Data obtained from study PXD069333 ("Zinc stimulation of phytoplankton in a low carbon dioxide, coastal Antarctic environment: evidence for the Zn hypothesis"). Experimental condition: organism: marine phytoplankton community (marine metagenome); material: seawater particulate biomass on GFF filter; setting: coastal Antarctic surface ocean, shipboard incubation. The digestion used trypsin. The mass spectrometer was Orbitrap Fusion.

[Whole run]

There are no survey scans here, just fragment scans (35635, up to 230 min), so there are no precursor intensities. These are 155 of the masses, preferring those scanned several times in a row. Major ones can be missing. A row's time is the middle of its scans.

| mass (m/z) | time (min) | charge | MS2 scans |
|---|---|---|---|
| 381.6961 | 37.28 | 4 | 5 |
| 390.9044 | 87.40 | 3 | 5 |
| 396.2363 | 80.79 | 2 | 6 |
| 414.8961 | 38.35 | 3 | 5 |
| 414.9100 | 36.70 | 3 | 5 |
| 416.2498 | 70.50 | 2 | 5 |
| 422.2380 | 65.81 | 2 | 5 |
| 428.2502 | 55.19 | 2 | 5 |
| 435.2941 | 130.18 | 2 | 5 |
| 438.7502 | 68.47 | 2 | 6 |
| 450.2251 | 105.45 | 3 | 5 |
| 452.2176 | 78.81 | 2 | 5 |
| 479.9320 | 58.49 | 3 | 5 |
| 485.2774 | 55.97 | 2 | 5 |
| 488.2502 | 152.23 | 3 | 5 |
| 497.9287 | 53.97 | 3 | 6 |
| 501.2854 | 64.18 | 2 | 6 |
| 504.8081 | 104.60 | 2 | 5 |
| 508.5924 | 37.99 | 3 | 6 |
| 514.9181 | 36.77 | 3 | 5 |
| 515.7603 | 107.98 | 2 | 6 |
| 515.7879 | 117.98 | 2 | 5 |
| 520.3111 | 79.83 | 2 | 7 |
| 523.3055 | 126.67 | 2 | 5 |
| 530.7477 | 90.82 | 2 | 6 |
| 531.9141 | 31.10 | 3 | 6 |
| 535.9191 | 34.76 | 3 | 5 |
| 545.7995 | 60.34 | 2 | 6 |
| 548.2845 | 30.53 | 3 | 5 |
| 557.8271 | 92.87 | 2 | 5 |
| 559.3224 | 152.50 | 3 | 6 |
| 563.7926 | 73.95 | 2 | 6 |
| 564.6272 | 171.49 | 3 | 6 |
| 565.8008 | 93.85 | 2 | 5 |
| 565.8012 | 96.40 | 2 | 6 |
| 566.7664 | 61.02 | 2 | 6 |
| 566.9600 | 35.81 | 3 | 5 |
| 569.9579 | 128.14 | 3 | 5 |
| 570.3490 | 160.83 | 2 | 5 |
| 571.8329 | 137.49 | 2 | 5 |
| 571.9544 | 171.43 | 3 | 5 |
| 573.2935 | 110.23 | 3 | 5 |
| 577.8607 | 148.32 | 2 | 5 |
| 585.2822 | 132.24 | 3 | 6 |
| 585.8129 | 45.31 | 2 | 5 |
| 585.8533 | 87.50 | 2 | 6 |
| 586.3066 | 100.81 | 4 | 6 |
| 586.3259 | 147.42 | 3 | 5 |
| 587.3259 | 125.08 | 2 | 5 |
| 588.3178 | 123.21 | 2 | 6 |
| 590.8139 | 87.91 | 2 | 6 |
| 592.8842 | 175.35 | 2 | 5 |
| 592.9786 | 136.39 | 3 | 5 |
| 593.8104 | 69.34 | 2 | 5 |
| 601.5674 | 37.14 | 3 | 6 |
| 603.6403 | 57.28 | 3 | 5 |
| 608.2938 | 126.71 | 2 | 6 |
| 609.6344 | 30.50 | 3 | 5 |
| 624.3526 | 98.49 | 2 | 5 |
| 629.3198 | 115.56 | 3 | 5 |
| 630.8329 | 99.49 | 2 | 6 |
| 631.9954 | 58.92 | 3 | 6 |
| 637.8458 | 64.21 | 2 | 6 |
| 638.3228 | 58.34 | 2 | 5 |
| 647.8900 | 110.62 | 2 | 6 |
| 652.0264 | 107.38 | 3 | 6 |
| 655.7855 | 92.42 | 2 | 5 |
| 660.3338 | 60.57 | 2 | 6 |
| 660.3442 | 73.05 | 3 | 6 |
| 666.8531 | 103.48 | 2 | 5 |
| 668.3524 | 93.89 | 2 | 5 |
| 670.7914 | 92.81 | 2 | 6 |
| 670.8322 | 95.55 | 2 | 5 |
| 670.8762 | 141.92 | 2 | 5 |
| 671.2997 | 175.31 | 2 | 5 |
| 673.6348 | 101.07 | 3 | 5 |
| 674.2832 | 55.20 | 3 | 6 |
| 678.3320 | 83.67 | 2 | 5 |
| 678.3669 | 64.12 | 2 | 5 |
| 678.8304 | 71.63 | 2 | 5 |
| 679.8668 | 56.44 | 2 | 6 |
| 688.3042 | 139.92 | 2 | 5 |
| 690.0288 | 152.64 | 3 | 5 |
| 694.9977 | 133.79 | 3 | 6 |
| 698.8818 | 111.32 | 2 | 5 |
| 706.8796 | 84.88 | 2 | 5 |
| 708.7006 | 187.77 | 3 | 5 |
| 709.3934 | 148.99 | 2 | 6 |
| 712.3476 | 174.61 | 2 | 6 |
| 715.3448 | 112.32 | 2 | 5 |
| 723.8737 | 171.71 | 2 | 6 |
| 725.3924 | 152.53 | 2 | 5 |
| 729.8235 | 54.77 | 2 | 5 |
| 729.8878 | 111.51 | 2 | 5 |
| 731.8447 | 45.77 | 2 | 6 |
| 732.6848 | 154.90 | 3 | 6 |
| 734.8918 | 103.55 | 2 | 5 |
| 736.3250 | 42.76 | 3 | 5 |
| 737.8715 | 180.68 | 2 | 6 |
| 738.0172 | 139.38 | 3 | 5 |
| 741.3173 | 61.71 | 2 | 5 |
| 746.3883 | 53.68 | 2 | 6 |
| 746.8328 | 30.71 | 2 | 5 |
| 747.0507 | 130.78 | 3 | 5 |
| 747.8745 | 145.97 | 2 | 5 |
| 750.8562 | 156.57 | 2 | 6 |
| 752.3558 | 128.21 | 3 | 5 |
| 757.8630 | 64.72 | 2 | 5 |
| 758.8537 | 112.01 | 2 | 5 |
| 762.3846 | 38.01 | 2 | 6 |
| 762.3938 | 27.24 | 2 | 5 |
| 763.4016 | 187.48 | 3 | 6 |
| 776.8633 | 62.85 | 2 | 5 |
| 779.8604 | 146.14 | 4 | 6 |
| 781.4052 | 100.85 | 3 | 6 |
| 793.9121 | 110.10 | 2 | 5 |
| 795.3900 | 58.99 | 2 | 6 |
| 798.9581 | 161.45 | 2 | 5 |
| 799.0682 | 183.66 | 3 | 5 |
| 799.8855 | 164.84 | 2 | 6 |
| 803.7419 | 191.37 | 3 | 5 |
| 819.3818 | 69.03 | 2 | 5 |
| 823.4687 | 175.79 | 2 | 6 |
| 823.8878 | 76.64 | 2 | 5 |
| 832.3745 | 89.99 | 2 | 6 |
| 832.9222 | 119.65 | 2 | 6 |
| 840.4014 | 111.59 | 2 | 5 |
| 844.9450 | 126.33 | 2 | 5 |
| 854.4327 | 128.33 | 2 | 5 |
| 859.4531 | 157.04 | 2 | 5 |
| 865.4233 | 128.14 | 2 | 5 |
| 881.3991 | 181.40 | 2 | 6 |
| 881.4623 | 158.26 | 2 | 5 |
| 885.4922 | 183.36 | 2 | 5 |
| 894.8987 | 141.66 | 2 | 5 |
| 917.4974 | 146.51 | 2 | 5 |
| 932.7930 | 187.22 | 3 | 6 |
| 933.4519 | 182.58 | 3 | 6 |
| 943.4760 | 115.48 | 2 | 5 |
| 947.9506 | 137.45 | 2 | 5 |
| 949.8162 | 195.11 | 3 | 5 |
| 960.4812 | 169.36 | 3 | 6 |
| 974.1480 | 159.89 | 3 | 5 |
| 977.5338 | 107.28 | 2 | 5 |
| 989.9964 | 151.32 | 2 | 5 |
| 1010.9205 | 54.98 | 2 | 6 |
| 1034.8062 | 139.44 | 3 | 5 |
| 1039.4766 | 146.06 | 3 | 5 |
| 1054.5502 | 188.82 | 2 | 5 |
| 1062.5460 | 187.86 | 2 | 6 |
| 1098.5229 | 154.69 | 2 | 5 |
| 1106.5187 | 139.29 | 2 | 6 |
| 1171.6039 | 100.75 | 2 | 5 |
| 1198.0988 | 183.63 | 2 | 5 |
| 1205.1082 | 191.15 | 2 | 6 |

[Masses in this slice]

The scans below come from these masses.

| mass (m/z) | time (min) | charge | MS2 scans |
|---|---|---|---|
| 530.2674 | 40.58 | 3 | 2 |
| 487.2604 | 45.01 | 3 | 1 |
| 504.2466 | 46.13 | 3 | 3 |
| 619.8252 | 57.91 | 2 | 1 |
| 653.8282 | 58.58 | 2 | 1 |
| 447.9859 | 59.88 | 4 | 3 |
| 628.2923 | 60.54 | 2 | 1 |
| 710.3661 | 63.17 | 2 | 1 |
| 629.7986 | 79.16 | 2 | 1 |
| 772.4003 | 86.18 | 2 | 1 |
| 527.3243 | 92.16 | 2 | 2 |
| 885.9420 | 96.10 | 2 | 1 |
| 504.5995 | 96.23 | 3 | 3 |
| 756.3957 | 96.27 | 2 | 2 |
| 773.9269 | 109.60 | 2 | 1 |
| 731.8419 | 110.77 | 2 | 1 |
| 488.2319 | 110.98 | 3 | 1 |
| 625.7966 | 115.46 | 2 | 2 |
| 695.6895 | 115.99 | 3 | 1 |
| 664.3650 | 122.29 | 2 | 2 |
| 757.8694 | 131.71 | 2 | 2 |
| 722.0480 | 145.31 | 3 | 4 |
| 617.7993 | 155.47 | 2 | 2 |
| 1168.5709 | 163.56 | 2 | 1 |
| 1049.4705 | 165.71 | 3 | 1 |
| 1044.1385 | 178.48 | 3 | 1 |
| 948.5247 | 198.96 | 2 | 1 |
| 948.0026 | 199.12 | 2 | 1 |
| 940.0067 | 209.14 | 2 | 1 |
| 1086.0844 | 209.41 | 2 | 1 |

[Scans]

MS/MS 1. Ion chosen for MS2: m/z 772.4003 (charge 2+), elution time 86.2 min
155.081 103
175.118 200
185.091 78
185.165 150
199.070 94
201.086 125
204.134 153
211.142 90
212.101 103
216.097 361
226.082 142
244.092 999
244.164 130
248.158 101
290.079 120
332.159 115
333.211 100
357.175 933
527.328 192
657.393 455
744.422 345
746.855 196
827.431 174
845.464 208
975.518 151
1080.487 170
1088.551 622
Top hit: NELVNETSPNLSVK (98%)
Peaks accounted for:
155.081 103 ?
175.118 200 ?
185.091 78 internal-SP
185.165 150 ?
199.070 94 ?
201.086 125 ?
204.134 153 ?
211.142 90 ?
212.101 103 internal-PN
216.097 361 a2
226.082 142 b2-H2O
244.092 999 b2
244.164 130 ?
248.158 101 ?
290.079 120 ?
332.159 115 ?
333.211 100 y3
357.175 933 b3
527.328 192 ?
657.393 455 y6
744.422 345 y7
746.855 196 ?
827.431 174 ?
845.464 208 y8
975.518 151 ?
1080.487 170 b10-H2O
1088.551 622 y10

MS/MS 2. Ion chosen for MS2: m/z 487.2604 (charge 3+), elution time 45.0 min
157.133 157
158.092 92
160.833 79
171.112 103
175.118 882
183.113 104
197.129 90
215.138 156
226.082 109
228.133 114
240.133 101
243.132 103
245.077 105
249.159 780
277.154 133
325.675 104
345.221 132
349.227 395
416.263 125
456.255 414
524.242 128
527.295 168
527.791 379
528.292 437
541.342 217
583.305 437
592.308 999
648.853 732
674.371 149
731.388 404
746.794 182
Top hit: YLENQDRPVAVR (99%)
Peaks accounted for:
157.133 157 ?
158.092 92 y1-NH3
160.833 79 ?
171.112 103 internal-VA
175.118 882 y1
183.113 104 ?
197.129 90 internal-PV
215.138 156 internal-LE-CO
226.082 109 ?
228.133 114 ?
240.133 101 ?
243.132 103 internal-LE
245.077 105 ?
249.159 780 a2
277.154 133 b2
325.675 104 ?
345.221 132 y3
349.227 395 y6^2
416.263 125 ?
456.255 414 ?
524.242 128 ?
527.295 168 ?
527.791 379 y9^2
528.292 437 y9^2 iso1
541.342 217 y5
583.305 437 y10-H2O^2
592.308 999 y10^2
648.853 732 y11^2
674.371 149 ?
731.388 404 ?
746.794 182 ?

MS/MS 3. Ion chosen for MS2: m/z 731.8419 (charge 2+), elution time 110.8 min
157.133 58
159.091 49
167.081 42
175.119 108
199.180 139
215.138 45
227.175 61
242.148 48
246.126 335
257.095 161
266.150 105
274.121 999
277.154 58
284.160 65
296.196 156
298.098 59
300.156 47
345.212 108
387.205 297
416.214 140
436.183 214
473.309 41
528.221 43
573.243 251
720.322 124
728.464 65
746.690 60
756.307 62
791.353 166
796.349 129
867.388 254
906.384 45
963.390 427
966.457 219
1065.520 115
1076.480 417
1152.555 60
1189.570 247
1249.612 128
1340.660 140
Top hit: IC[+57.0215]ILGDAFHC[+57.0215]EK (99%)
Peaks accounted for:
157.133 58 ?
159.091 49 ?
167.081 42 ?
175.119 108 ?
199.180 139 internal-IL-CO
215.138 45 ?
227.175 61 internal-IL
242.148 48 ?
246.126 335 a2
257.095 161 ?
266.150 105 ?
274.121 999 b2
277.154 58 ?
284.160 65 ?
296.196 156 ?
298.098 59 internal-HC[+57.0215]
300.156 47 ?
345.212 108 ?
387.205 297 b3
416.214 140 ?
436.183 214 y3
473.309 41 ?
528.221 43 ?
573.243 251 y4
720.322 124 y5
728.464 65 ?
746.690 60 ?
756.307 62 ?
791.353 166 y6
796.349 129 ?
867.388 254 ?
906.384 45 y7
963.390 427 y8
966.457 219 ?
1065.520 115 ?
1076.480 417 y9
1152.555 60 ?
1189.570 247 y10
1249.612 128 ?
1340.660 140 ?

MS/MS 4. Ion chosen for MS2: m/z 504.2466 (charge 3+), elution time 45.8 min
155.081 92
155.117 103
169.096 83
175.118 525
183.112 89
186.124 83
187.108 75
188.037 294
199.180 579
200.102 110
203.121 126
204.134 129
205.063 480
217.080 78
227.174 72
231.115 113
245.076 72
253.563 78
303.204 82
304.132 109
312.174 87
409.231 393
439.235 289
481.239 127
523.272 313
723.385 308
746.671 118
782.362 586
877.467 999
Top hit: GM[+15.9949]VMAQPGSINPHR (99%)
Peaks accounted for:
155.081 92 internal-PG
155.117 103 ?
169.096 83 ?
175.118 525 y1
183.112 89 ?
186.124 83 ?
187.108 75 ?
188.037 294 ?
199.180 579 ?
200.102 110 internal-AQ
203.121 126 internal-VM-CO
204.134 129 ?
205.063 480 b2
217.080 78 ?
227.174 72 ?
231.115 113 internal-VM
245.076 72 ?
253.563 78 ?
303.204 82 ?
304.132 109 b3
312.174 87 y2
409.231 393 y3
439.235 289 y8^2
481.239 127 ?
523.272 313 y4
723.385 308 y6
746.671 118 ?
782.362 586 ?
877.467 999 y8

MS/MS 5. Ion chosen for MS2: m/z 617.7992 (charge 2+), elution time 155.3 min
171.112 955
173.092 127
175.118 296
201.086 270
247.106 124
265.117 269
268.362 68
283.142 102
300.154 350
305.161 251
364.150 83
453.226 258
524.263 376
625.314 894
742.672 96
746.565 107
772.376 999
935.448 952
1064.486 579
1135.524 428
Top hit: VAEYFTAMFR (99%)
Peaks accounted for:
171.112 955 b2
173.092 127 internal-TA
175.118 296 y1
201.086 270 internal-AE
247.106 124 ?
265.117 269 ?
268.362 68 ?
283.142 102 ?
300.154 350 b3
305.161 251 y2-NH3
364.150 83 internal-AEY
453.226 258 y3
524.263 376 y4
625.314 894 y5
742.672 96 ?
746.565 107 ?
772.376 999 y6
935.448 952 y7
1064.486 579 y8
1135.524 428 y9

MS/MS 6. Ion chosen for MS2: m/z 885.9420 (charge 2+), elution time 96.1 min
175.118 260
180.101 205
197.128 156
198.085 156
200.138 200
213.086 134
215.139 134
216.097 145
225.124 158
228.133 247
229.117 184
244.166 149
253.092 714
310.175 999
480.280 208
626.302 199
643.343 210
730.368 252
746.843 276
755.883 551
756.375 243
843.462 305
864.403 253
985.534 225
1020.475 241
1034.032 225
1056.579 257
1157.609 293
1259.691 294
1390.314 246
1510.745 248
Top hit: LM[+15.9949]HDTTAAALSYGIYK (99%)
Peaks accounted for:
175.118 260 ?
180.101 205 ?
197.128 156 b2-CH4SO
198.085 156 ?
200.138 200 ?
213.086 134 ?
215.139 134 ?
216.097 145 ?
225.124 158 ?
228.133 247 ?
229.117 184 ?
244.166 149 ?
253.092 714 internal-HD
310.175 999 y2
480.280 208 y4
626.302 199 ?
643.343 210 y5
730.368 252 y6
746.843 276 ?
755.883 551 y14^2
756.375 243 ?
843.462 305 y7
864.403 253 ?
985.534 225 y9
1020.475 241 ?
1034.032 225 ?
1056.579 257 y10
1157.609 293 y11
1259.691 294 ?
1390.314 246 ?
1510.745 248 y14

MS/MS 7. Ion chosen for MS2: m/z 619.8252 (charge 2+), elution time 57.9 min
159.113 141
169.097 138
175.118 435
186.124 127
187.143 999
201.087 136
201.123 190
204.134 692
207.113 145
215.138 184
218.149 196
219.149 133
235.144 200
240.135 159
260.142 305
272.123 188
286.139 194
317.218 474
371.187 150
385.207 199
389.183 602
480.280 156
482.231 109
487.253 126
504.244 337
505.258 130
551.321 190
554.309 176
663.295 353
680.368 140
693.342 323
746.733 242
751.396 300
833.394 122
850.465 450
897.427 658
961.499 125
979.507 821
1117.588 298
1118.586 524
Top hit: MKEVAEAYLGK (75%)
Peaks accounted for:
159.113 141 ?
169.097 138 ?
175.118 435 ?
186.124 127 y2-H2O
187.143 999 ?
201.087 136 ?
201.123 190 ?
204.134 692 y2
207.113 145 ?
215.138 184 ?
218.149 196 ?
219.149 133 ?
235.144 200 ?
240.135 159 ?
260.142 305 b2
272.123 188 internal-AEA
286.139 194 ?
317.218 474 y3
371.187 150 b7-H2O^2
385.207 199 ?
389.183 602 b3
480.280 156 y4
482.231 109 ?
487.253 126 ?
504.244 337 ?
505.258 130 ?
551.321 190 y5
554.309 176 y10^2
663.295 353 ?
680.368 140 ?
693.342 323 ?
746.733 242 ?
751.396 300 y7
833.394 122 ?
850.465 450 y8
897.427 658 ?
961.499 125 y9-H2O
979.507 821 y9
1117.588 298 ?
1118.586 524 ?

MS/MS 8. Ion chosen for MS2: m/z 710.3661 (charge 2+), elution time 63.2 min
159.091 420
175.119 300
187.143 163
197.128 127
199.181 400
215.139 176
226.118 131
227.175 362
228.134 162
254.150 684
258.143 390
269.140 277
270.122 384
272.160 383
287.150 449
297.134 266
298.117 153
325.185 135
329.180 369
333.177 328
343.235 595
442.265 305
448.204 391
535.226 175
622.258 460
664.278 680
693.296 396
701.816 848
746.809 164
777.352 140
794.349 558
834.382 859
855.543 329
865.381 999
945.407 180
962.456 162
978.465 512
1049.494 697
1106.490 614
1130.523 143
Top hit: none found

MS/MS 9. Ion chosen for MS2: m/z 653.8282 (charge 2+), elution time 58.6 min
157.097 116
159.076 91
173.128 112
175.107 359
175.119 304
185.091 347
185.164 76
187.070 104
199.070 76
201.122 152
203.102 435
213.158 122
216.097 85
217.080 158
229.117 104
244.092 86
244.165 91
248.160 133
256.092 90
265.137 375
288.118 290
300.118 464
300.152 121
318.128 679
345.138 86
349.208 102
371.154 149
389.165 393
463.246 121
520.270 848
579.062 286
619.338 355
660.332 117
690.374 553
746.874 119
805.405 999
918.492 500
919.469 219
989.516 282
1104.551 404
Top hit: TTDALDAVGNTTK (99%)
Peaks accounted for:
157.097 116 internal-VG
159.076 91 internal-DA-CO
173.128 112 ?
175.107 359 a2
175.119 304 ?
185.091 347 b2-H2O
185.164 76 ?
187.070 104 internal-DA
199.070 76 internal-TD-H2O
201.122 152 internal-LD-CO
203.102 435 b2
213.158 122 ?
216.097 85 internal-NT
217.080 158 internal-TD
229.117 104 internal-LD
244.092 86 ?
244.165 91 ?
248.160 133 y2
256.092 90 ?
265.137 375 ?
288.118 290 internal-TDA
300.118 464 b3-H2O
300.152 121 internal-DAL
318.128 679 b3
345.138 86 ?
349.208 102 y3
371.154 149 b4-H2O
389.165 393 b4
463.246 121 y4
520.270 848 y5
579.062 286 ?
619.338 355 y6
660.332 117 ?
690.374 553 y7
746.874 119 ?
805.405 999 y8
918.492 500 y9
919.469 219 ?
989.516 282 y10
1104.551 404 y11

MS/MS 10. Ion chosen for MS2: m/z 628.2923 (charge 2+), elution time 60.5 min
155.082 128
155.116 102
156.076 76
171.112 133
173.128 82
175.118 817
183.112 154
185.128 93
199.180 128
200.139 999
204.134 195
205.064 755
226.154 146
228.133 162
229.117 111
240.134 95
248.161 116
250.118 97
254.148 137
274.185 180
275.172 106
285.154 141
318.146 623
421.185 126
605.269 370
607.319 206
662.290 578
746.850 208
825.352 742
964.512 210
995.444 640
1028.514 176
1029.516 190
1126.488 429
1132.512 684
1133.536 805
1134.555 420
Top hit: GM[+15.9949]LLYGPSGC[+57.0215]GK (99%)
Peaks accounted for:
155.082 128 ?
155.116 102 ?
156.076 76 ?
171.112 133 ?
173.128 82 ?
175.118 817 ?
183.112 154 ?
185.128 93 ?
199.180 128 ?
200.139 999 ?
204.134 195 y2
205.064 755 b2
226.154 146 ?
228.133 162 ?
229.117 111 ?
240.134 95 ?
248.161 116 ?
250.118 97 ?
254.148 137 b3-CH4SO
274.185 180 ?
275.172 106 ?
285.154 141 ?
318.146 623 b3
421.185 126 y4
605.269 370 y6
607.319 206 ?
662.290 578 y7
746.850 208 ?
825.352 742 y8
964.512 210 ?
995.444 640 ?
1028.514 176 ?
1029.516 190 ?
1126.488 429 ?
1132.512 684 ?
1133.536 805 ?
1134.555 420 y11-CH4SO

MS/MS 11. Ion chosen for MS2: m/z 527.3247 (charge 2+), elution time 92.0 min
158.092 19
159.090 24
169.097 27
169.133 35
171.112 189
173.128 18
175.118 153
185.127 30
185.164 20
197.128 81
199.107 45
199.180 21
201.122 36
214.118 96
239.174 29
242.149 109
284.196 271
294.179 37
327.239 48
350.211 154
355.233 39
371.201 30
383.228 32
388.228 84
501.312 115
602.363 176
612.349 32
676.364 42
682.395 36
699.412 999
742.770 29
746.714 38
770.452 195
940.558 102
Top hit: LGLAPTIAAAR (99%)
Peaks accounted for:
158.092 19 y1-NH3
159.090 24 ?
169.097 27 internal-AP
169.133 35 ?
171.112 189 b2
173.128 18 ?
175.118 153 y1
185.127 30 internal-LA
185.164 20 ?
197.128 81 ?
199.107 45 internal-PT
199.180 21 ?
201.122 36 ?
214.118 96 internal-AAA
239.174 29 ?
242.149 109 internal-GLA
284.196 271 b3
294.179 37 ?
327.239 48 a4
350.211 154 y7^2
355.233 39 b4
371.201 30 y4-NH3
383.228 32 internal-LAPT
388.228 84 y4
501.312 115 y5
602.363 176 y6
612.349 32 ?
676.364 42 ?
682.395 36 y7-NH3
699.412 999 y7
742.770 29 ?
746.714 38 ?
770.452 195 y8
940.558 102 y10

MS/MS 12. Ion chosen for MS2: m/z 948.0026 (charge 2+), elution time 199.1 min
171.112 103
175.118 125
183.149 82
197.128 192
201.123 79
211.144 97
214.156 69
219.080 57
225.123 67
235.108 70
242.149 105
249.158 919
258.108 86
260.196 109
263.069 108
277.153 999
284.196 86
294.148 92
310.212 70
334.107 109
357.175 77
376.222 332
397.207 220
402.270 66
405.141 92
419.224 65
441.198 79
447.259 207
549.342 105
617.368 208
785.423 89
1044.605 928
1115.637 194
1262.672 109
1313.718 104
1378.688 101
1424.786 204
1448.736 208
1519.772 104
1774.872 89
Top hit: YIVAADM[+15.9949]APIADVFAALK (99%)
Peaks accounted for:
171.112 103 internal-VA
175.118 125 ?
183.149 82 internal-PI-CO
197.128 192 ?
201.123 79 ?
211.144 97 internal-PI
214.156 69 ?
219.080 57 internal-M[+15.9949]A
225.123 67 ?
235.108 70 ?
242.149 105 internal-VAA
249.158 919 a2
258.108 86 internal-AAD
260.196 109 y2
263.069 108 internal-DM[+15.9949]
277.153 999 b2
284.196 86 internal-IVA
294.148 92 ?
310.212 70 ?
334.107 109 internal-ADM[+15.9949]
357.175 77 internal-VAAD
376.222 332 b3
397.207 220 internal-PIAD
402.270 66 y4
405.141 92 internal-AADM[+15.9949]
419.224 65 ?
441.198 79 ?
447.259 207 b4
549.342 105 y5
617.368 208 ?
785.423 89 ?
1044.605 928 y10
1115.637 194 y11
1262.672 109 y12
1313.718 104 ?
1378.688 101 ?
1424.786 204 ?
1448.736 208 y14
1519.772 104 y15
1774.872 89 ?

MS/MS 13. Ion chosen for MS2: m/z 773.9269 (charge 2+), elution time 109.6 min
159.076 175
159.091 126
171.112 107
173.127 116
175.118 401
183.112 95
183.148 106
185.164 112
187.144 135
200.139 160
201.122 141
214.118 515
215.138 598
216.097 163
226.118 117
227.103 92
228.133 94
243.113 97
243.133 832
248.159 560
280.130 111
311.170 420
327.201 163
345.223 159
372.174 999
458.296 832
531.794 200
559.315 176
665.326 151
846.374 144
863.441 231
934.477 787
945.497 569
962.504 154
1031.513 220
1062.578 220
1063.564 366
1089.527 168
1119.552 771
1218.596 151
Top hit: IEELKAEFEPLTK (90%)
Peaks accounted for:
159.076 175 ?
159.091 126 ?
171.112 107 ?
173.127 116 ?
175.118 401 ?
183.112 95 ?
183.148 106 ?
185.164 112 ?
187.144 135 ?
200.139 160 internal-KA
201.122 141 ?
214.118 515 ?
215.138 598 a2
216.097 163 ?
226.118 117 ?
227.103 92 internal-EP
228.133 94 ?
243.113 97 ?
243.133 832 b2
248.159 560 y2
280.130 111 ?
311.170 420 ?
327.201 163 ?
345.223 159 ?
372.174 999 b3
458.296 832 y4
531.794 200 y9^2
559.315 176 ?
665.326 151 ?
846.374 144 ?
863.441 231 y7
934.477 787 y8
945.497 569 ?
962.504 154 ?
1031.513 220 ?
1062.578 220 y9
1063.564 366 ?
1089.527 168 ?
1119.552 771 ?
1218.596 151 ?

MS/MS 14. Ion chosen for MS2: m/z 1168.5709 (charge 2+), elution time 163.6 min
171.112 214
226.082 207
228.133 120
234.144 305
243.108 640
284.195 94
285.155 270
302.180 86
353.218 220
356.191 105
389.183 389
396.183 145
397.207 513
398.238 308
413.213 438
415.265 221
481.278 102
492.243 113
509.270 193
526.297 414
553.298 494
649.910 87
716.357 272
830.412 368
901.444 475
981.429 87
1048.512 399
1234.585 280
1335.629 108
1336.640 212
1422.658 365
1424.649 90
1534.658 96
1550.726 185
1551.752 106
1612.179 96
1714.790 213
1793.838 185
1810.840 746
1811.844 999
Top hit: IGINQPYQSTWFANYGVYSK (99%)
Peaks accounted for:
171.112 214 b2
226.082 207 ?
228.133 120 internal-IN
234.144 305 y2
243.108 640 internal-NQ
284.195 94 b3
285.155 270 internal-GIN
302.180 86 ?
353.218 220 ?
356.191 105 internal-INQ
389.183 389 internal-QPY
396.183 145 ?
397.207 513 y3
398.238 308 b4
413.213 438 internal-GINQ
415.265 221 ?
481.278 102 ?
492.243 113 ?
509.270 193 b5-NH3
526.297 414 b5
553.298 494 y5
649.910 87 ?
716.357 272 y6
830.412 368 y7
901.444 475 y8
981.429 87 ?
1048.512 399 y9
1234.585 280 y10
1335.629 108 y11
1336.640 212 ?
1422.658 365 y12
1424.649 90 ?
1534.658 96 ?
1550.726 185 y13
1551.752 106 ?
1612.179 96 ?
1714.790 213 ?
1793.838 185 ?
1810.840 746 y15
1811.844 999 y15 iso1

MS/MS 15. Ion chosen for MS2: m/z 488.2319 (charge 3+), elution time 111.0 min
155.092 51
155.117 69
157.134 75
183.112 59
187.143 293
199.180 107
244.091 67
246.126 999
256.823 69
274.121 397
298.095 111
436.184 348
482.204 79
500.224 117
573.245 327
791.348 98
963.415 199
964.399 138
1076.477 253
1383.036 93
The same neutral mass as scan 3, in a different charge state and at about the same time. The peaks in common include scan 3's b2, y3, y4, y6 and y9.
Top hit: IC[+57.0215]ILGDAFHC[+57.0215]EK (99%)
Peaks accounted for:
155.092 51 ?
155.117 69 ?
157.134 75 ?
183.112 59 ?
187.143 293 ?
199.180 107 ?
244.091 67 internal-GDA
246.126 999 a2
256.823 69 ?
274.121 397 b2
298.095 111 internal-HC[+57.0215]
436.184 348 y3
482.204 79 y8^2
500.224 117 ?
573.245 327 y4
791.348 98 y6
963.415 199 ?
964.399 138 ?
1076.477 253 y9
1383.036 93 ?

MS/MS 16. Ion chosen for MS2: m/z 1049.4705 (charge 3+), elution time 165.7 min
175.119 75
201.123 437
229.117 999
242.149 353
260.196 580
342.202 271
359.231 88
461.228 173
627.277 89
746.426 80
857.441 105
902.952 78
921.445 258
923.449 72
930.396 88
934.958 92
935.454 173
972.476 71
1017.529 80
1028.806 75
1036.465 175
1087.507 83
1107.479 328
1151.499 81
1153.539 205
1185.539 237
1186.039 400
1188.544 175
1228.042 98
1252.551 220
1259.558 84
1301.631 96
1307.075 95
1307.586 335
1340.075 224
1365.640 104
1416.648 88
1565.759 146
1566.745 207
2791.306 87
Top hit: VELQC[+57.0215]M[+15.9949]GVDDDGFVSLLTDDGGM[+15.9949]REDIK (90%)
Peaks accounted for:
175.119 75 ?
201.123 437 a2
229.117 999 b2
242.149 353 internal-LQ
260.196 580 y2
342.202 271 b3
359.231 88 ?
461.228 173 y8^2
627.277 89 ?
746.426 80 ?
857.441 105 ?
902.952 78 y17-CH4SO^2
921.445 258 y8
923.449 72 ?
930.396 88 ?
934.958 92 y17^2
935.454 173 y17^2 iso1
972.476 71 y9-CH4SO
1017.529 80 ?
1028.806 75 ?
1036.465 175 y9
1087.507 83 y10-CH4SO
1107.479 328 y20^2
1151.499 81 y10
1153.539 205 y22-CH4SO^2
1185.539 237 y22^2
1186.039 400 y22^2 iso1
1188.544 175 y11-CH4SO
1228.042 98 ?
1252.551 220 y11
1259.558 84 ?
1301.631 96 y12-CH4SO
1307.075 95 ?
1307.586 335 ?
1340.075 224 ?
1365.640 104 y12
1416.648 88 ?
1565.759 146 y14
1566.745 207 ?
2791.306 87 ?

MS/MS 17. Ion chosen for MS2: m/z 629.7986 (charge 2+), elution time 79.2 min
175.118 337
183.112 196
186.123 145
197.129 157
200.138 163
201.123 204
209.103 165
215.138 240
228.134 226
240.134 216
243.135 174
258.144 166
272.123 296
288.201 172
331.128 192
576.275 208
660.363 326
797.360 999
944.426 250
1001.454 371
Top hit: ASVGFGGSC[+71.0371]FQK (35%)
Peaks accounted for:
175.118 337 ?
183.112 196 ?
186.123 145 ?
197.129 157 ?
200.138 163 ?
201.123 204 ?
209.103 165 ?
215.138 240 ?
228.134 226 ?
240.134 216 b3-H2O
243.135 174 ?
258.144 166 b3
272.123 296 ?
288.201 172 ?
331.128 192 ?
576.275 208 b7
660.363 326 ?
797.360 999 y7
944.426 250 y8
1001.454 371 y9

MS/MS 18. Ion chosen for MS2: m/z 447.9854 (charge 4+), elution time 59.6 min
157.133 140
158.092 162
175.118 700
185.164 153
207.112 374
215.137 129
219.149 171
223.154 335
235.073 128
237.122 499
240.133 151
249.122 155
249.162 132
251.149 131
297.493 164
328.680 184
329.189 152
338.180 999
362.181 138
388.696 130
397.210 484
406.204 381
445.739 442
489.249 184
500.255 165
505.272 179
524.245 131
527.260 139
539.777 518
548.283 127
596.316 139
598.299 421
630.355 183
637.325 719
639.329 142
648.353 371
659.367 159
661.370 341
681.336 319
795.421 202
Top hit: HIEFALTSPHGGGRPGR (99%)
Peaks accounted for:
157.133 140 ?
158.092 162 y1-NH3
175.118 700 y1
185.164 153 ?
207.112 374 ?
215.137 129 internal-LT
219.149 171 ?
223.154 335 a2
235.073 128 ?
237.122 499 ?
240.133 151 ?
249.122 155 ?
249.162 132 ?
251.149 131 b2
297.493 164 y9^3
328.680 184 y7^2
329.189 152 y3
338.180 999 ?
362.181 138 b3-H2O
388.696 130 y8-NH3^2
397.210 484 y8^2
406.204 381 ?
445.739 442 y9^2
489.249 184 y10^2
500.255 165 ?
505.272 179 ?
524.245 131 ?
527.260 139 b4
539.777 518 y11^2
548.283 127 ?
596.316 139 y12^2
598.299 421 b5
630.355 183 ?
637.325 719 ?
639.329 142 y7-NH3
648.353 371 ?
659.367 159 ?
661.370 341 ?
681.336 319 ?
795.421 202 ?

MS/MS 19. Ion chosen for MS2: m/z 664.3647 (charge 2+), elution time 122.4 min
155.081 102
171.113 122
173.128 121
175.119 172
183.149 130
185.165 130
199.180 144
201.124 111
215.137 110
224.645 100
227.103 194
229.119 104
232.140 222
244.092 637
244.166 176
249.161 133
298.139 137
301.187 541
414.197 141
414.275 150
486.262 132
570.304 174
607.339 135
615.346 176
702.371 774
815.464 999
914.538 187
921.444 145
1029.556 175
Top hit: GLQDVLSSNLGPK (99%)
Peaks accounted for:
155.081 102 internal-GP
171.113 122 b2
173.128 121 internal-LS-CO
175.119 172 ?
183.149 130 ?
185.165 130 ?
199.180 144 ?
201.124 111 internal-LS
215.137 110 ?
224.645 100 ?
227.103 194 ?
229.119 104 ?
232.140 222 ?
244.092 637 internal-QD
244.166 176 y2
249.161 133 ?
298.139 137 ?
301.187 541 y3
414.197 141 b4
414.275 150 y4
486.262 132 ?
570.304 174 y11-H2O^2
607.339 135 ?
615.346 176 y6
702.371 774 y7
815.464 999 y8
914.538 187 y9
921.444 145 ?
1029.556 175 y10

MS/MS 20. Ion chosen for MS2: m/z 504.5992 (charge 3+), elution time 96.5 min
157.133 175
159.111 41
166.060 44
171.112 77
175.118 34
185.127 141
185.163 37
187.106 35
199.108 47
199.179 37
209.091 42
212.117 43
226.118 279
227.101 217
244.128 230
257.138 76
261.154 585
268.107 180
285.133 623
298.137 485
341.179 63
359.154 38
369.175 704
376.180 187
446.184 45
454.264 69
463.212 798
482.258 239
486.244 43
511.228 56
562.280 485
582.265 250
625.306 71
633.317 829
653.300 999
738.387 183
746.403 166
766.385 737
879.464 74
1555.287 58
Top hit: FHPEAAIIAVSDNK (99%)
Peaks accounted for:
157.133 175 internal-AI-CO
159.111 41 internal-VS-CO
166.060 44 ?
171.112 77 internal-AV
175.118 34 ?
185.127 141 internal-AI
185.163 37 ?
187.106 35 internal-VS
199.108 47 internal-PE-CO
199.179 37 ?
209.091 42 internal-PE-H2O
212.117 43 ?
226.118 279 ?
227.101 217 internal-PE
244.128 230 y2-NH3
257.138 76 a2
261.154 585 y2
268.107 180 ?
285.133 623 b2
298.137 485 internal-PEA
341.179 63 ?
359.154 38 y3-NH3
369.175 704 internal-PEAA
376.180 187 y3
446.184 45 y4-NH3
454.264 69 ?
463.212 798 y4
482.258 239 internal-PEAAI
486.244 43 ?
511.228 56 b4
562.280 485 y5
582.265 250 b5
625.306 71 a6
633.317 829 y6
653.300 999 b6
738.387 183 a7
746.403 166 y7
766.385 737 b7
879.464 74 b8
1555.287 58 ?

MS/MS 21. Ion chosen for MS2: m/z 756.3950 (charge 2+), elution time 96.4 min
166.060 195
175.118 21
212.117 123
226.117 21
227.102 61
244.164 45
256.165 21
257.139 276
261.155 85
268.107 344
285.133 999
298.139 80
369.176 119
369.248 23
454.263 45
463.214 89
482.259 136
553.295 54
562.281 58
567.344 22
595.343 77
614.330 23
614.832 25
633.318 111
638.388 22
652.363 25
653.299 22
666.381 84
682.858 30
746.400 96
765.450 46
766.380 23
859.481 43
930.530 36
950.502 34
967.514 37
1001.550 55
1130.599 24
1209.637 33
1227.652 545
The same neutral mass as scan 20, in a different charge state and at about the same time. The peaks in common include scan 20's b2, b6, b7, y2, y4, y5, y6 and y7.
Top hit: FHPEAAIIAVSDNK (99%)
Peaks accounted for:
166.060 195 ?
175.118 21 ?
212.117 123 ?
226.117 21 ?
227.102 61 internal-PE
244.164 45 ?
256.165 21 internal-AAI
257.139 276 a2
261.155 85 y2
268.107 344 ?
285.133 999 b2
298.139 80 internal-PEA
369.176 119 internal-PEAA
369.248 23 internal-AAII
454.263 45 ?
463.214 89 y4
482.259 136 internal-PEAAI
553.295 54 ?
562.281 58 y5
567.344 22 ?
595.343 77 internal-PEAAII
614.330 23 y12^2
614.832 25 y12^2 iso1
633.318 111 y6
638.388 22 ?
652.363 25 ?
653.299 22 b6
666.381 84 ?
682.858 30 y13^2
746.400 96 y7
765.450 46 ?
766.380 23 b7
859.481 43 y8
930.530 36 y9
950.502 34 b9
967.514 37 ?
1001.550 55 y10
1130.599 24 y11
1209.637 33 y12-H2O
1227.652 545 y12

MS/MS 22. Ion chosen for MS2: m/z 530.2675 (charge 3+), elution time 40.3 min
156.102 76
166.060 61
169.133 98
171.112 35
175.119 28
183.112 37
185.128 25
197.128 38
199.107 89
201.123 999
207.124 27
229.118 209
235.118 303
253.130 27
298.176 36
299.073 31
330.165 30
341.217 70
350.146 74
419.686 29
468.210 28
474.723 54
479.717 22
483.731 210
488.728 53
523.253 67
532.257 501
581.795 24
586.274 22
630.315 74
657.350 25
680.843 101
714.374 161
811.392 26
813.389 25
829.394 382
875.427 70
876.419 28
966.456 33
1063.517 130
Top hit: DITPVPHN[+0.9840]GC[+57.0215]RPPK (99%)
Peaks accounted for:
156.102 76 ?
166.060 61 ?
169.133 98 internal-PV-CO
171.112 35 y3^2
175.119 28 ?
183.112 37 ?
185.128 25 ?
197.128 38 internal-PV
199.107 89 internal-TP
201.123 999 a2
207.124 27 internal-PH-CO
229.118 209 b2
235.118 303 internal-PH
253.130 27 ?
298.176 36 internal-TPV
299.073 31 ?
330.165 30 b3
341.217 70 y3
350.146 74 internal-PHN[+0.9840]
419.686 29 ?
468.210 28 ?
474.723 54 ?
479.717 22 ?
483.731 210 y8^2
488.728 53 ?
523.253 67 ?
532.257 501 y9^2
581.795 24 y10^2
586.274 22 ?
630.315 74 y11^2
657.350 25 y5
680.843 101 y12^2
714.374 161 y6
811.392 26 ?
813.389 25 ?
829.394 382 y7
875.427 70 b8
876.419 28 ?
966.456 33 y8
1063.517 130 y9

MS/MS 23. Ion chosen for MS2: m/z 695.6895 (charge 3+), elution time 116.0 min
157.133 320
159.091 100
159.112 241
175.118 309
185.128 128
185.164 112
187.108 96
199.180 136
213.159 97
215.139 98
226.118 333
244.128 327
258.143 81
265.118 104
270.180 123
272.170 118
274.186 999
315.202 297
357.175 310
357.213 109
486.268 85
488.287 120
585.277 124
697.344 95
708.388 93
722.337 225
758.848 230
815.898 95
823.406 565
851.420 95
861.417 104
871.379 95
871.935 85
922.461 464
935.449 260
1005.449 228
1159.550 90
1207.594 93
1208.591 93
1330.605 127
Top hit: VSGVIIWGNHSGTQYPDVR (99%)
Peaks accounted for:
157.133 320 ?
159.091 100 imm(W)
159.112 241 a2
175.118 309 y1
185.128 128 ?
185.164 112 internal-VI-CO
187.108 96 b2
199.180 136 ?
213.159 97 internal-VI
215.139 98 ?
226.118 333 b3-H2O
244.128 327 b3
258.143 81 ?
265.118 104 ?
270.180 123 internal-GVI
272.170 118 ?
274.186 999 y2
315.202 297 ?
357.175 310 ?
357.213 109 internal-SGVI
486.268 85 y4
488.287 120 ?
585.277 124 ?
697.344 95 ?
708.388 93 ?
722.337 225 ?
758.848 230 y13^2
815.898 95 ?
823.406 565 ?
851.420 95 ?
861.417 104 y7-NH3
871.379 95 ?
871.935 85 y15^2
922.461 464 ?
935.449 260 y8
1005.449 228 y9-NH3
1159.550 90 y10
1207.594 93 ?
1208.591 93 ?
1330.605 127 y12

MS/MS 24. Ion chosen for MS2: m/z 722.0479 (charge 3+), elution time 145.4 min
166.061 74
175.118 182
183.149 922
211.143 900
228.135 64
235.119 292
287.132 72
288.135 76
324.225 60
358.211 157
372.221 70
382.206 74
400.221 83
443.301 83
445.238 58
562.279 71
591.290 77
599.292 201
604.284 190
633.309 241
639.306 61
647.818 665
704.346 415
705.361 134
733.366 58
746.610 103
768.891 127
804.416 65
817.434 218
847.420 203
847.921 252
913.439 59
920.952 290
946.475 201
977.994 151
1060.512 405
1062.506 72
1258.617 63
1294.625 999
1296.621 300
Top hit: LPLFSAAGLPHNEIAAQVC[+57.0215]R (99%)
Peaks accounted for:
166.061 74 ?
175.118 182 y1
183.149 922 a2
211.143 900 b2
228.135 64 internal-QV
235.119 292 internal-PH
287.132 72 internal-SAAG
288.135 76 ?
324.225 60 b3
358.211 157 internal-PLF
372.221 70 ?
382.206 74 ?
400.221 83 ?
443.301 83 ?
445.238 58 ?
562.279 71 y4
591.290 77 internal-PHNEI
599.292 201 y10^2
604.284 190 ?
633.309 241 y5
639.306 61 y11-NH3^2
647.818 665 y11^2
704.346 415 y6
705.361 134 ?
733.366 58 ?
746.610 103 ?
768.891 127 ?
804.416 65 ?
817.434 218 y7
847.420 203 y16^2
847.921 252 y16^2 iso1
913.439 59 ?
920.952 290 y17^2
946.475 201 y8
977.994 151 ?
1060.512 405 y9
1062.506 72 ?
1258.617 63 ?
1294.625 999 y11
1296.621 300 ?

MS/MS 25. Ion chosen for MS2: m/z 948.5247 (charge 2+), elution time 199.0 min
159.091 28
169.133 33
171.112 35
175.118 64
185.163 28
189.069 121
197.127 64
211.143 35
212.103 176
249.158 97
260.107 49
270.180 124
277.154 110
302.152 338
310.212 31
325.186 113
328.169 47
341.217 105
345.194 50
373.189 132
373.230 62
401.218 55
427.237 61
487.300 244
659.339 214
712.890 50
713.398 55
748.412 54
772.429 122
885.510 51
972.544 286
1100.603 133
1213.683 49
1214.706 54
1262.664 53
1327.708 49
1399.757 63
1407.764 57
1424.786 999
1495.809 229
Top hit: MGLVAPNLQSLIGDAVAAR (99%)
Peaks accounted for:
159.091 28 ?
169.133 33 ?
171.112 35 internal-GL
175.118 64 y1
185.163 28 ?
189.069 121 b2
197.127 64 ?
211.143 35 ?
212.103 176 internal-PN
249.158 97 ?
260.107 49 ?
270.180 124 internal-GLV
277.154 110 ?
302.152 338 b3
310.212 31 ?
325.186 113 internal-PNL
328.169 47 ?
341.217 105 internal-GLVA
345.194 50 ?
373.189 132 ?
373.230 62 ?
401.218 55 b4
427.237 61 ?
487.300 244 y5
659.339 214 y7
712.890 50 y14^2
713.398 55 ?
748.412 54 y15^2
772.429 122 y8
885.510 51 y9
972.544 286 y10
1100.603 133 y11
1213.683 49 y12
1214.706 54 ?
1262.664 53 ?
1327.708 49 y13
1399.757 63 ?
1407.764 57 y14-NH3
1424.786 999 y14
1495.809 229 y15

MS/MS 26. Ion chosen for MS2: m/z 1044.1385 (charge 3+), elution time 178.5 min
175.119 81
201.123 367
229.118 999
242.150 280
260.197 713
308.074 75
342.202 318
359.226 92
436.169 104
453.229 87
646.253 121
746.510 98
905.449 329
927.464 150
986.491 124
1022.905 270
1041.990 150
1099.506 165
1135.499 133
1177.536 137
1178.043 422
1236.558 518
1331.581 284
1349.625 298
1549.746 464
Against scan 16, the neutral mass is about 16.00 Da lighter. Recurring here: scan 16's b2, b3 and y2. Moved by the same mass, divided by the ion's charge: scan 16's y8 to 905.449, y8^2 to 453.229, y10 to 1135.499, y11 to 1236.558, y12 to 1349.625.
Top hit: VELQC[+57.0215]M[+15.9949]GVDDDGFVSLLTDDGGMREDIK (90%)
Peaks accounted for:
175.119 81 ?
201.123 367 a2
229.118 999 b2
242.150 280 internal-LQ
260.197 713 y2
308.074 75 internal-C[+57.0215]M[+15.9949]
342.202 318 b3
359.226 92 ?
436.169 104 ?
453.229 87 y8^2
646.253 121 ?
746.510 98 ?
905.449 329 y8
927.464 150 ?
986.491 124 ?
1022.905 270 ?
1041.990 150 y19^2
1099.506 165 y20^2
1135.499 133 y10
1177.536 137 y22^2
1178.043 422 ?
1236.558 518 y11
1331.581 284 ?
1349.625 298 y12
1549.746 464 y14

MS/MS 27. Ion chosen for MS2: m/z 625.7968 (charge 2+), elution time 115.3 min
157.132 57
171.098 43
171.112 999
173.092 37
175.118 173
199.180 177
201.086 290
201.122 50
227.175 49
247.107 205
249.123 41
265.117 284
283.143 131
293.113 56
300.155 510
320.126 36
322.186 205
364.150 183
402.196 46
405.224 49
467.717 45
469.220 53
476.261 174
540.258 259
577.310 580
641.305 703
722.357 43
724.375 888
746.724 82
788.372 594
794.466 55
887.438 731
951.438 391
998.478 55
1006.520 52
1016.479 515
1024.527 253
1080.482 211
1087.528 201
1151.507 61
Compared with scan 5, this peptide measures about 16.00 Da heavier. Shared peaks include scan 5's b2, b3 and y1. Shifted by that mass: that scan's y3 to 469.220, y4 to 540.258, y5 to 641.305, y6 to 788.372, y7 to 951.438.
Top hit: VAEYFTAM[+15.9949]FR (99%)
Peaks accounted for:
157.132 57 ?
171.098 43 ?
171.112 999 b2
173.092 37 internal-TA
175.118 173 y1
199.180 177 ?
201.086 290 internal-AE
201.122 50 ?
227.175 49 ?
247.107 205 ?
249.123 41 internal-FT
265.117 284 internal-EY-CO
283.143 131 ?
293.113 56 internal-EY
300.155 510 b3
320.126 36 internal-TAM[+15.9949]
322.186 205 y2
364.150 183 internal-AEY
402.196 46 ?
405.224 49 y3-CH4SO
467.717 45 ?
469.220 53 y3
476.261 174 y4-CH4SO
540.258 259 y4
577.310 580 y5-CH4SO
641.305 703 y5
722.357 43 ?
724.375 888 y6-CH4SO
746.724 82 ?
788.372 594 y6
794.466 55 ?
887.438 731 y7-CH4SO
951.438 391 y7
998.478 55 ?
1006.520 52 ?
1016.479 515 y8-CH4SO
1024.527 253 ?
1080.482 211 y8
1087.528 201 ?
1151.507 61 y9

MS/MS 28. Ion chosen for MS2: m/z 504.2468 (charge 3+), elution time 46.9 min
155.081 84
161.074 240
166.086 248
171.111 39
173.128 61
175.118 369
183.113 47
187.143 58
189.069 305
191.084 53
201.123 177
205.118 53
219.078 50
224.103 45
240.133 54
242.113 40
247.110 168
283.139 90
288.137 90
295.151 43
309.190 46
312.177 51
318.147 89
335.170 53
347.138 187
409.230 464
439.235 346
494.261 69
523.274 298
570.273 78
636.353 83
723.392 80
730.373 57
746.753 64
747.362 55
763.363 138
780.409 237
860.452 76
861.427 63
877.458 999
The same precursor as scan 4. A modification may sit on another residue here, which would move the fragments between the two sites. Shared peaks include scan 4's y1, y2, y3, y4, y6, y8 and y8^2.
Top hit: GMVM[+15.9949]AQPGSINPHR (98%)
Peaks accounted for:
155.081 84 internal-PG
161.074 240 a2
166.086 248 ?
171.111 39 ?
173.128 61 internal-SI-CO
175.118 369 y1
183.113 47 internal-SI-H2O
187.143 58 ?
189.069 305 b2
191.084 53 internal-M[+15.9949]A-CO
201.123 177 internal-SI
205.118 53 y3^2
219.078 50 internal-M[+15.9949]A
224.103 45 internal-PGS-H2O
240.133 54 ?
242.113 40 internal-PGS
247.110 168 internal-VM[+15.9949]
283.139 90 internal-QPG
288.137 90 b3
295.151 43 y2-NH3
309.190 46 ?
312.177 51 y2
318.147 89 internal-VM[+15.9949]A
335.170 53 ?
347.138 187 internal-M[+15.9949]AQ
409.230 464 y3
439.235 346 y8^2
494.261 69 y9-H2O^2
523.274 298 y4
570.273 78 ?
636.353 83 y5
723.392 80 y6
730.373 57 ?
746.753 64 ?
747.362 55 ?
763.363 138 ?
780.409 237 y7
860.452 76 ?
861.427 63 ?
877.458 999 y8

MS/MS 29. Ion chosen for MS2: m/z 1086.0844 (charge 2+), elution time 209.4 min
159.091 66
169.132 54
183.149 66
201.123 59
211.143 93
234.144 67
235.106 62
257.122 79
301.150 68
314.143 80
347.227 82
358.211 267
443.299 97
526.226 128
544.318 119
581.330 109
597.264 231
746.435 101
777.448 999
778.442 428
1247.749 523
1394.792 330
Top hit: ATGAQNAYFPLFIPVSFLSK (90%)
Peaks accounted for:
159.091 66 ?
169.132 54 ?
183.149 66 internal-PL-CO
201.123 59 internal-LS
211.143 93 internal-PL
234.144 67 y2
235.106 62 internal-AY
257.122 79 internal-GAQ
301.150 68 b4
314.143 80 internal-AQN
347.227 82 y3
358.211 267 internal-FPL
443.299 97 ?
526.226 128 b6-NH3
544.318 119 ?
581.330 109 y5
597.264 231 b7-NH3
746.435 101 ?
777.448 999 y7
778.442 428 ?
1247.749 523 y11
1394.792 330 y12

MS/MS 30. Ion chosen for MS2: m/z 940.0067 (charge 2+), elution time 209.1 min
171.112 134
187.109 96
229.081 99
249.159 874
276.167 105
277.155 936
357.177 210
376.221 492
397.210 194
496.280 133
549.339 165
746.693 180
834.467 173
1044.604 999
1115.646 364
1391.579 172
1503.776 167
Relative to scan 12, this peptide measures about 15.99 Da lighter. Shared peaks include that scan's b2, b3, y5, y10 and y11. Shifted by that mass: that scan's y15 to 1503.776.
Top hit: YIVAADMAPIADVFAALK (90%)
Peaks accounted for:
171.112 134 internal-VA
187.109 96 ?
229.081 99 ?
249.159 874 a2
276.167 105 ?
277.155 936 b2
357.177 210 internal-VAAD
376.221 492 b3
397.210 194 internal-PIAD
496.280 133 ?
549.339 165 y5
746.693 180 ?
834.467 173 y8
1044.604 999 y10
1115.646 364 y11
1391.579 172 ?
1503.776 167 y15

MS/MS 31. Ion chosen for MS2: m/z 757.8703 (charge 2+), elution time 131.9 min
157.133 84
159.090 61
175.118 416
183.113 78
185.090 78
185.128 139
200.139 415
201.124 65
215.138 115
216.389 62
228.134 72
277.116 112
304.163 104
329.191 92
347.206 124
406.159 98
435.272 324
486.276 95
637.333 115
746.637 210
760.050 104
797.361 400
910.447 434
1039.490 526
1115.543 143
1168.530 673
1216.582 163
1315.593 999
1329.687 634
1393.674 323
Top hit: AKFEELC[+57.0215]SDLFR (99%)
Peaks accounted for:
157.133 84 ?
159.090 61 ?
175.118 416 y1
183.113 78 b2-NH3
185.090 78 ?
185.128 139 ?
200.139 415 b2
201.124 65 ?
215.138 115 ?
216.389 62 ?
228.134 72 ?
277.116 112 internal-FE
304.163 104 ?
329.191 92 ?
347.206 124 b3
406.159 98 internal-FEE
435.272 324 y3
486.276 95 ?
637.333 115 y5
746.637 210 ?
760.050 104 ?
797.361 400 y6
910.447 434 y7
1039.490 526 y8
1115.543 143 ?
1168.530 673 y9
1216.582 163 ?
1315.593 999 y10
1329.687 634 ?
1393.674 323 ?

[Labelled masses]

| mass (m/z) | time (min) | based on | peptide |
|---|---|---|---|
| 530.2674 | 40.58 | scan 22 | DITPVPHN[+0.9840]GC[+57.0215]RPPK |
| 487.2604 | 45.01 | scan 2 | YLENQDRPVAVR |
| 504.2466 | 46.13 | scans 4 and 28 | GM[+15.9949]VMAQPGSINPHR |
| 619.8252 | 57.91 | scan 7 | MKEVAEAYLGK (uncertain) |
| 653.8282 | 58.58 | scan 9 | TTDALDAVGNTTK |
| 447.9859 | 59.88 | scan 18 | HIEFALTSPHGGGRPGR |
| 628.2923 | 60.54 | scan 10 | GM[+15.9949]LLYGPSGC[+57.0215]GK |
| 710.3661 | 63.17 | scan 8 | unknown |
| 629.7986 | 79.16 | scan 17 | ASVGFGGSC[+71.0371]FQK (only a guess) |
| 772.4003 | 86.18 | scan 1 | NELVNETSPNLSVK |
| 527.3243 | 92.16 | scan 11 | LGLAPTIAAAR |
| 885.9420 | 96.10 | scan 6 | LM[+15.9949]HDTTAAALSYGIYK |
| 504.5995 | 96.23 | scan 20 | FHPEAAIIAVSDNK |
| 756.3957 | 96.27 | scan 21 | FHPEAAIIAVSDNK |
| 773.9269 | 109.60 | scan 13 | IEELKAEFEPLTK |
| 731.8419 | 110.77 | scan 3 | IC[+57.0215]ILGDAFHC[+57.0215]EK |
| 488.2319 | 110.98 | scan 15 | IC[+57.0215]ILGDAFHC[+57.0215]EK |
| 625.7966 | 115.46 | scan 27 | VAEYFTAM[+15.9949]FR |
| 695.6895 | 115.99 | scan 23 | VSGVIIWGNHSGTQYPDVR |
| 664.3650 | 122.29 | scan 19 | GLQDVLSSNLGPK |
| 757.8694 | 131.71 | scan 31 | AKFEELC[+57.0215]SDLFR |
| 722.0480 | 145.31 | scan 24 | LPLFSAAGLPHNEIAAQVC[+57.0215]R |
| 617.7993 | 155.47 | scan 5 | VAEYFTAMFR |
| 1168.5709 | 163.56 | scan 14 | IGINQPYQSTWFANYGVYSK |
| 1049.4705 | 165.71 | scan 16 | VELQC[+57.0215]M[+15.9949]GVDDDGFVSLLTDDGGM[+15.9949]REDIK |
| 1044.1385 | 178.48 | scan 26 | VELQC[+57.0215]M[+15.9949]GVDDDGFVSLLTDDGGMREDIK |
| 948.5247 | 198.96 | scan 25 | MGLVAPNLQSLIGDAVAAR |
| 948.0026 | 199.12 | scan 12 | YIVAADM[+15.9949]APIADVFAALK |
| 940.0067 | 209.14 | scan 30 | YIVAADMAPIADVFAALK |
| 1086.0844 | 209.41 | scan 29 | ATGAQNAYFPLFIPVSFLSK |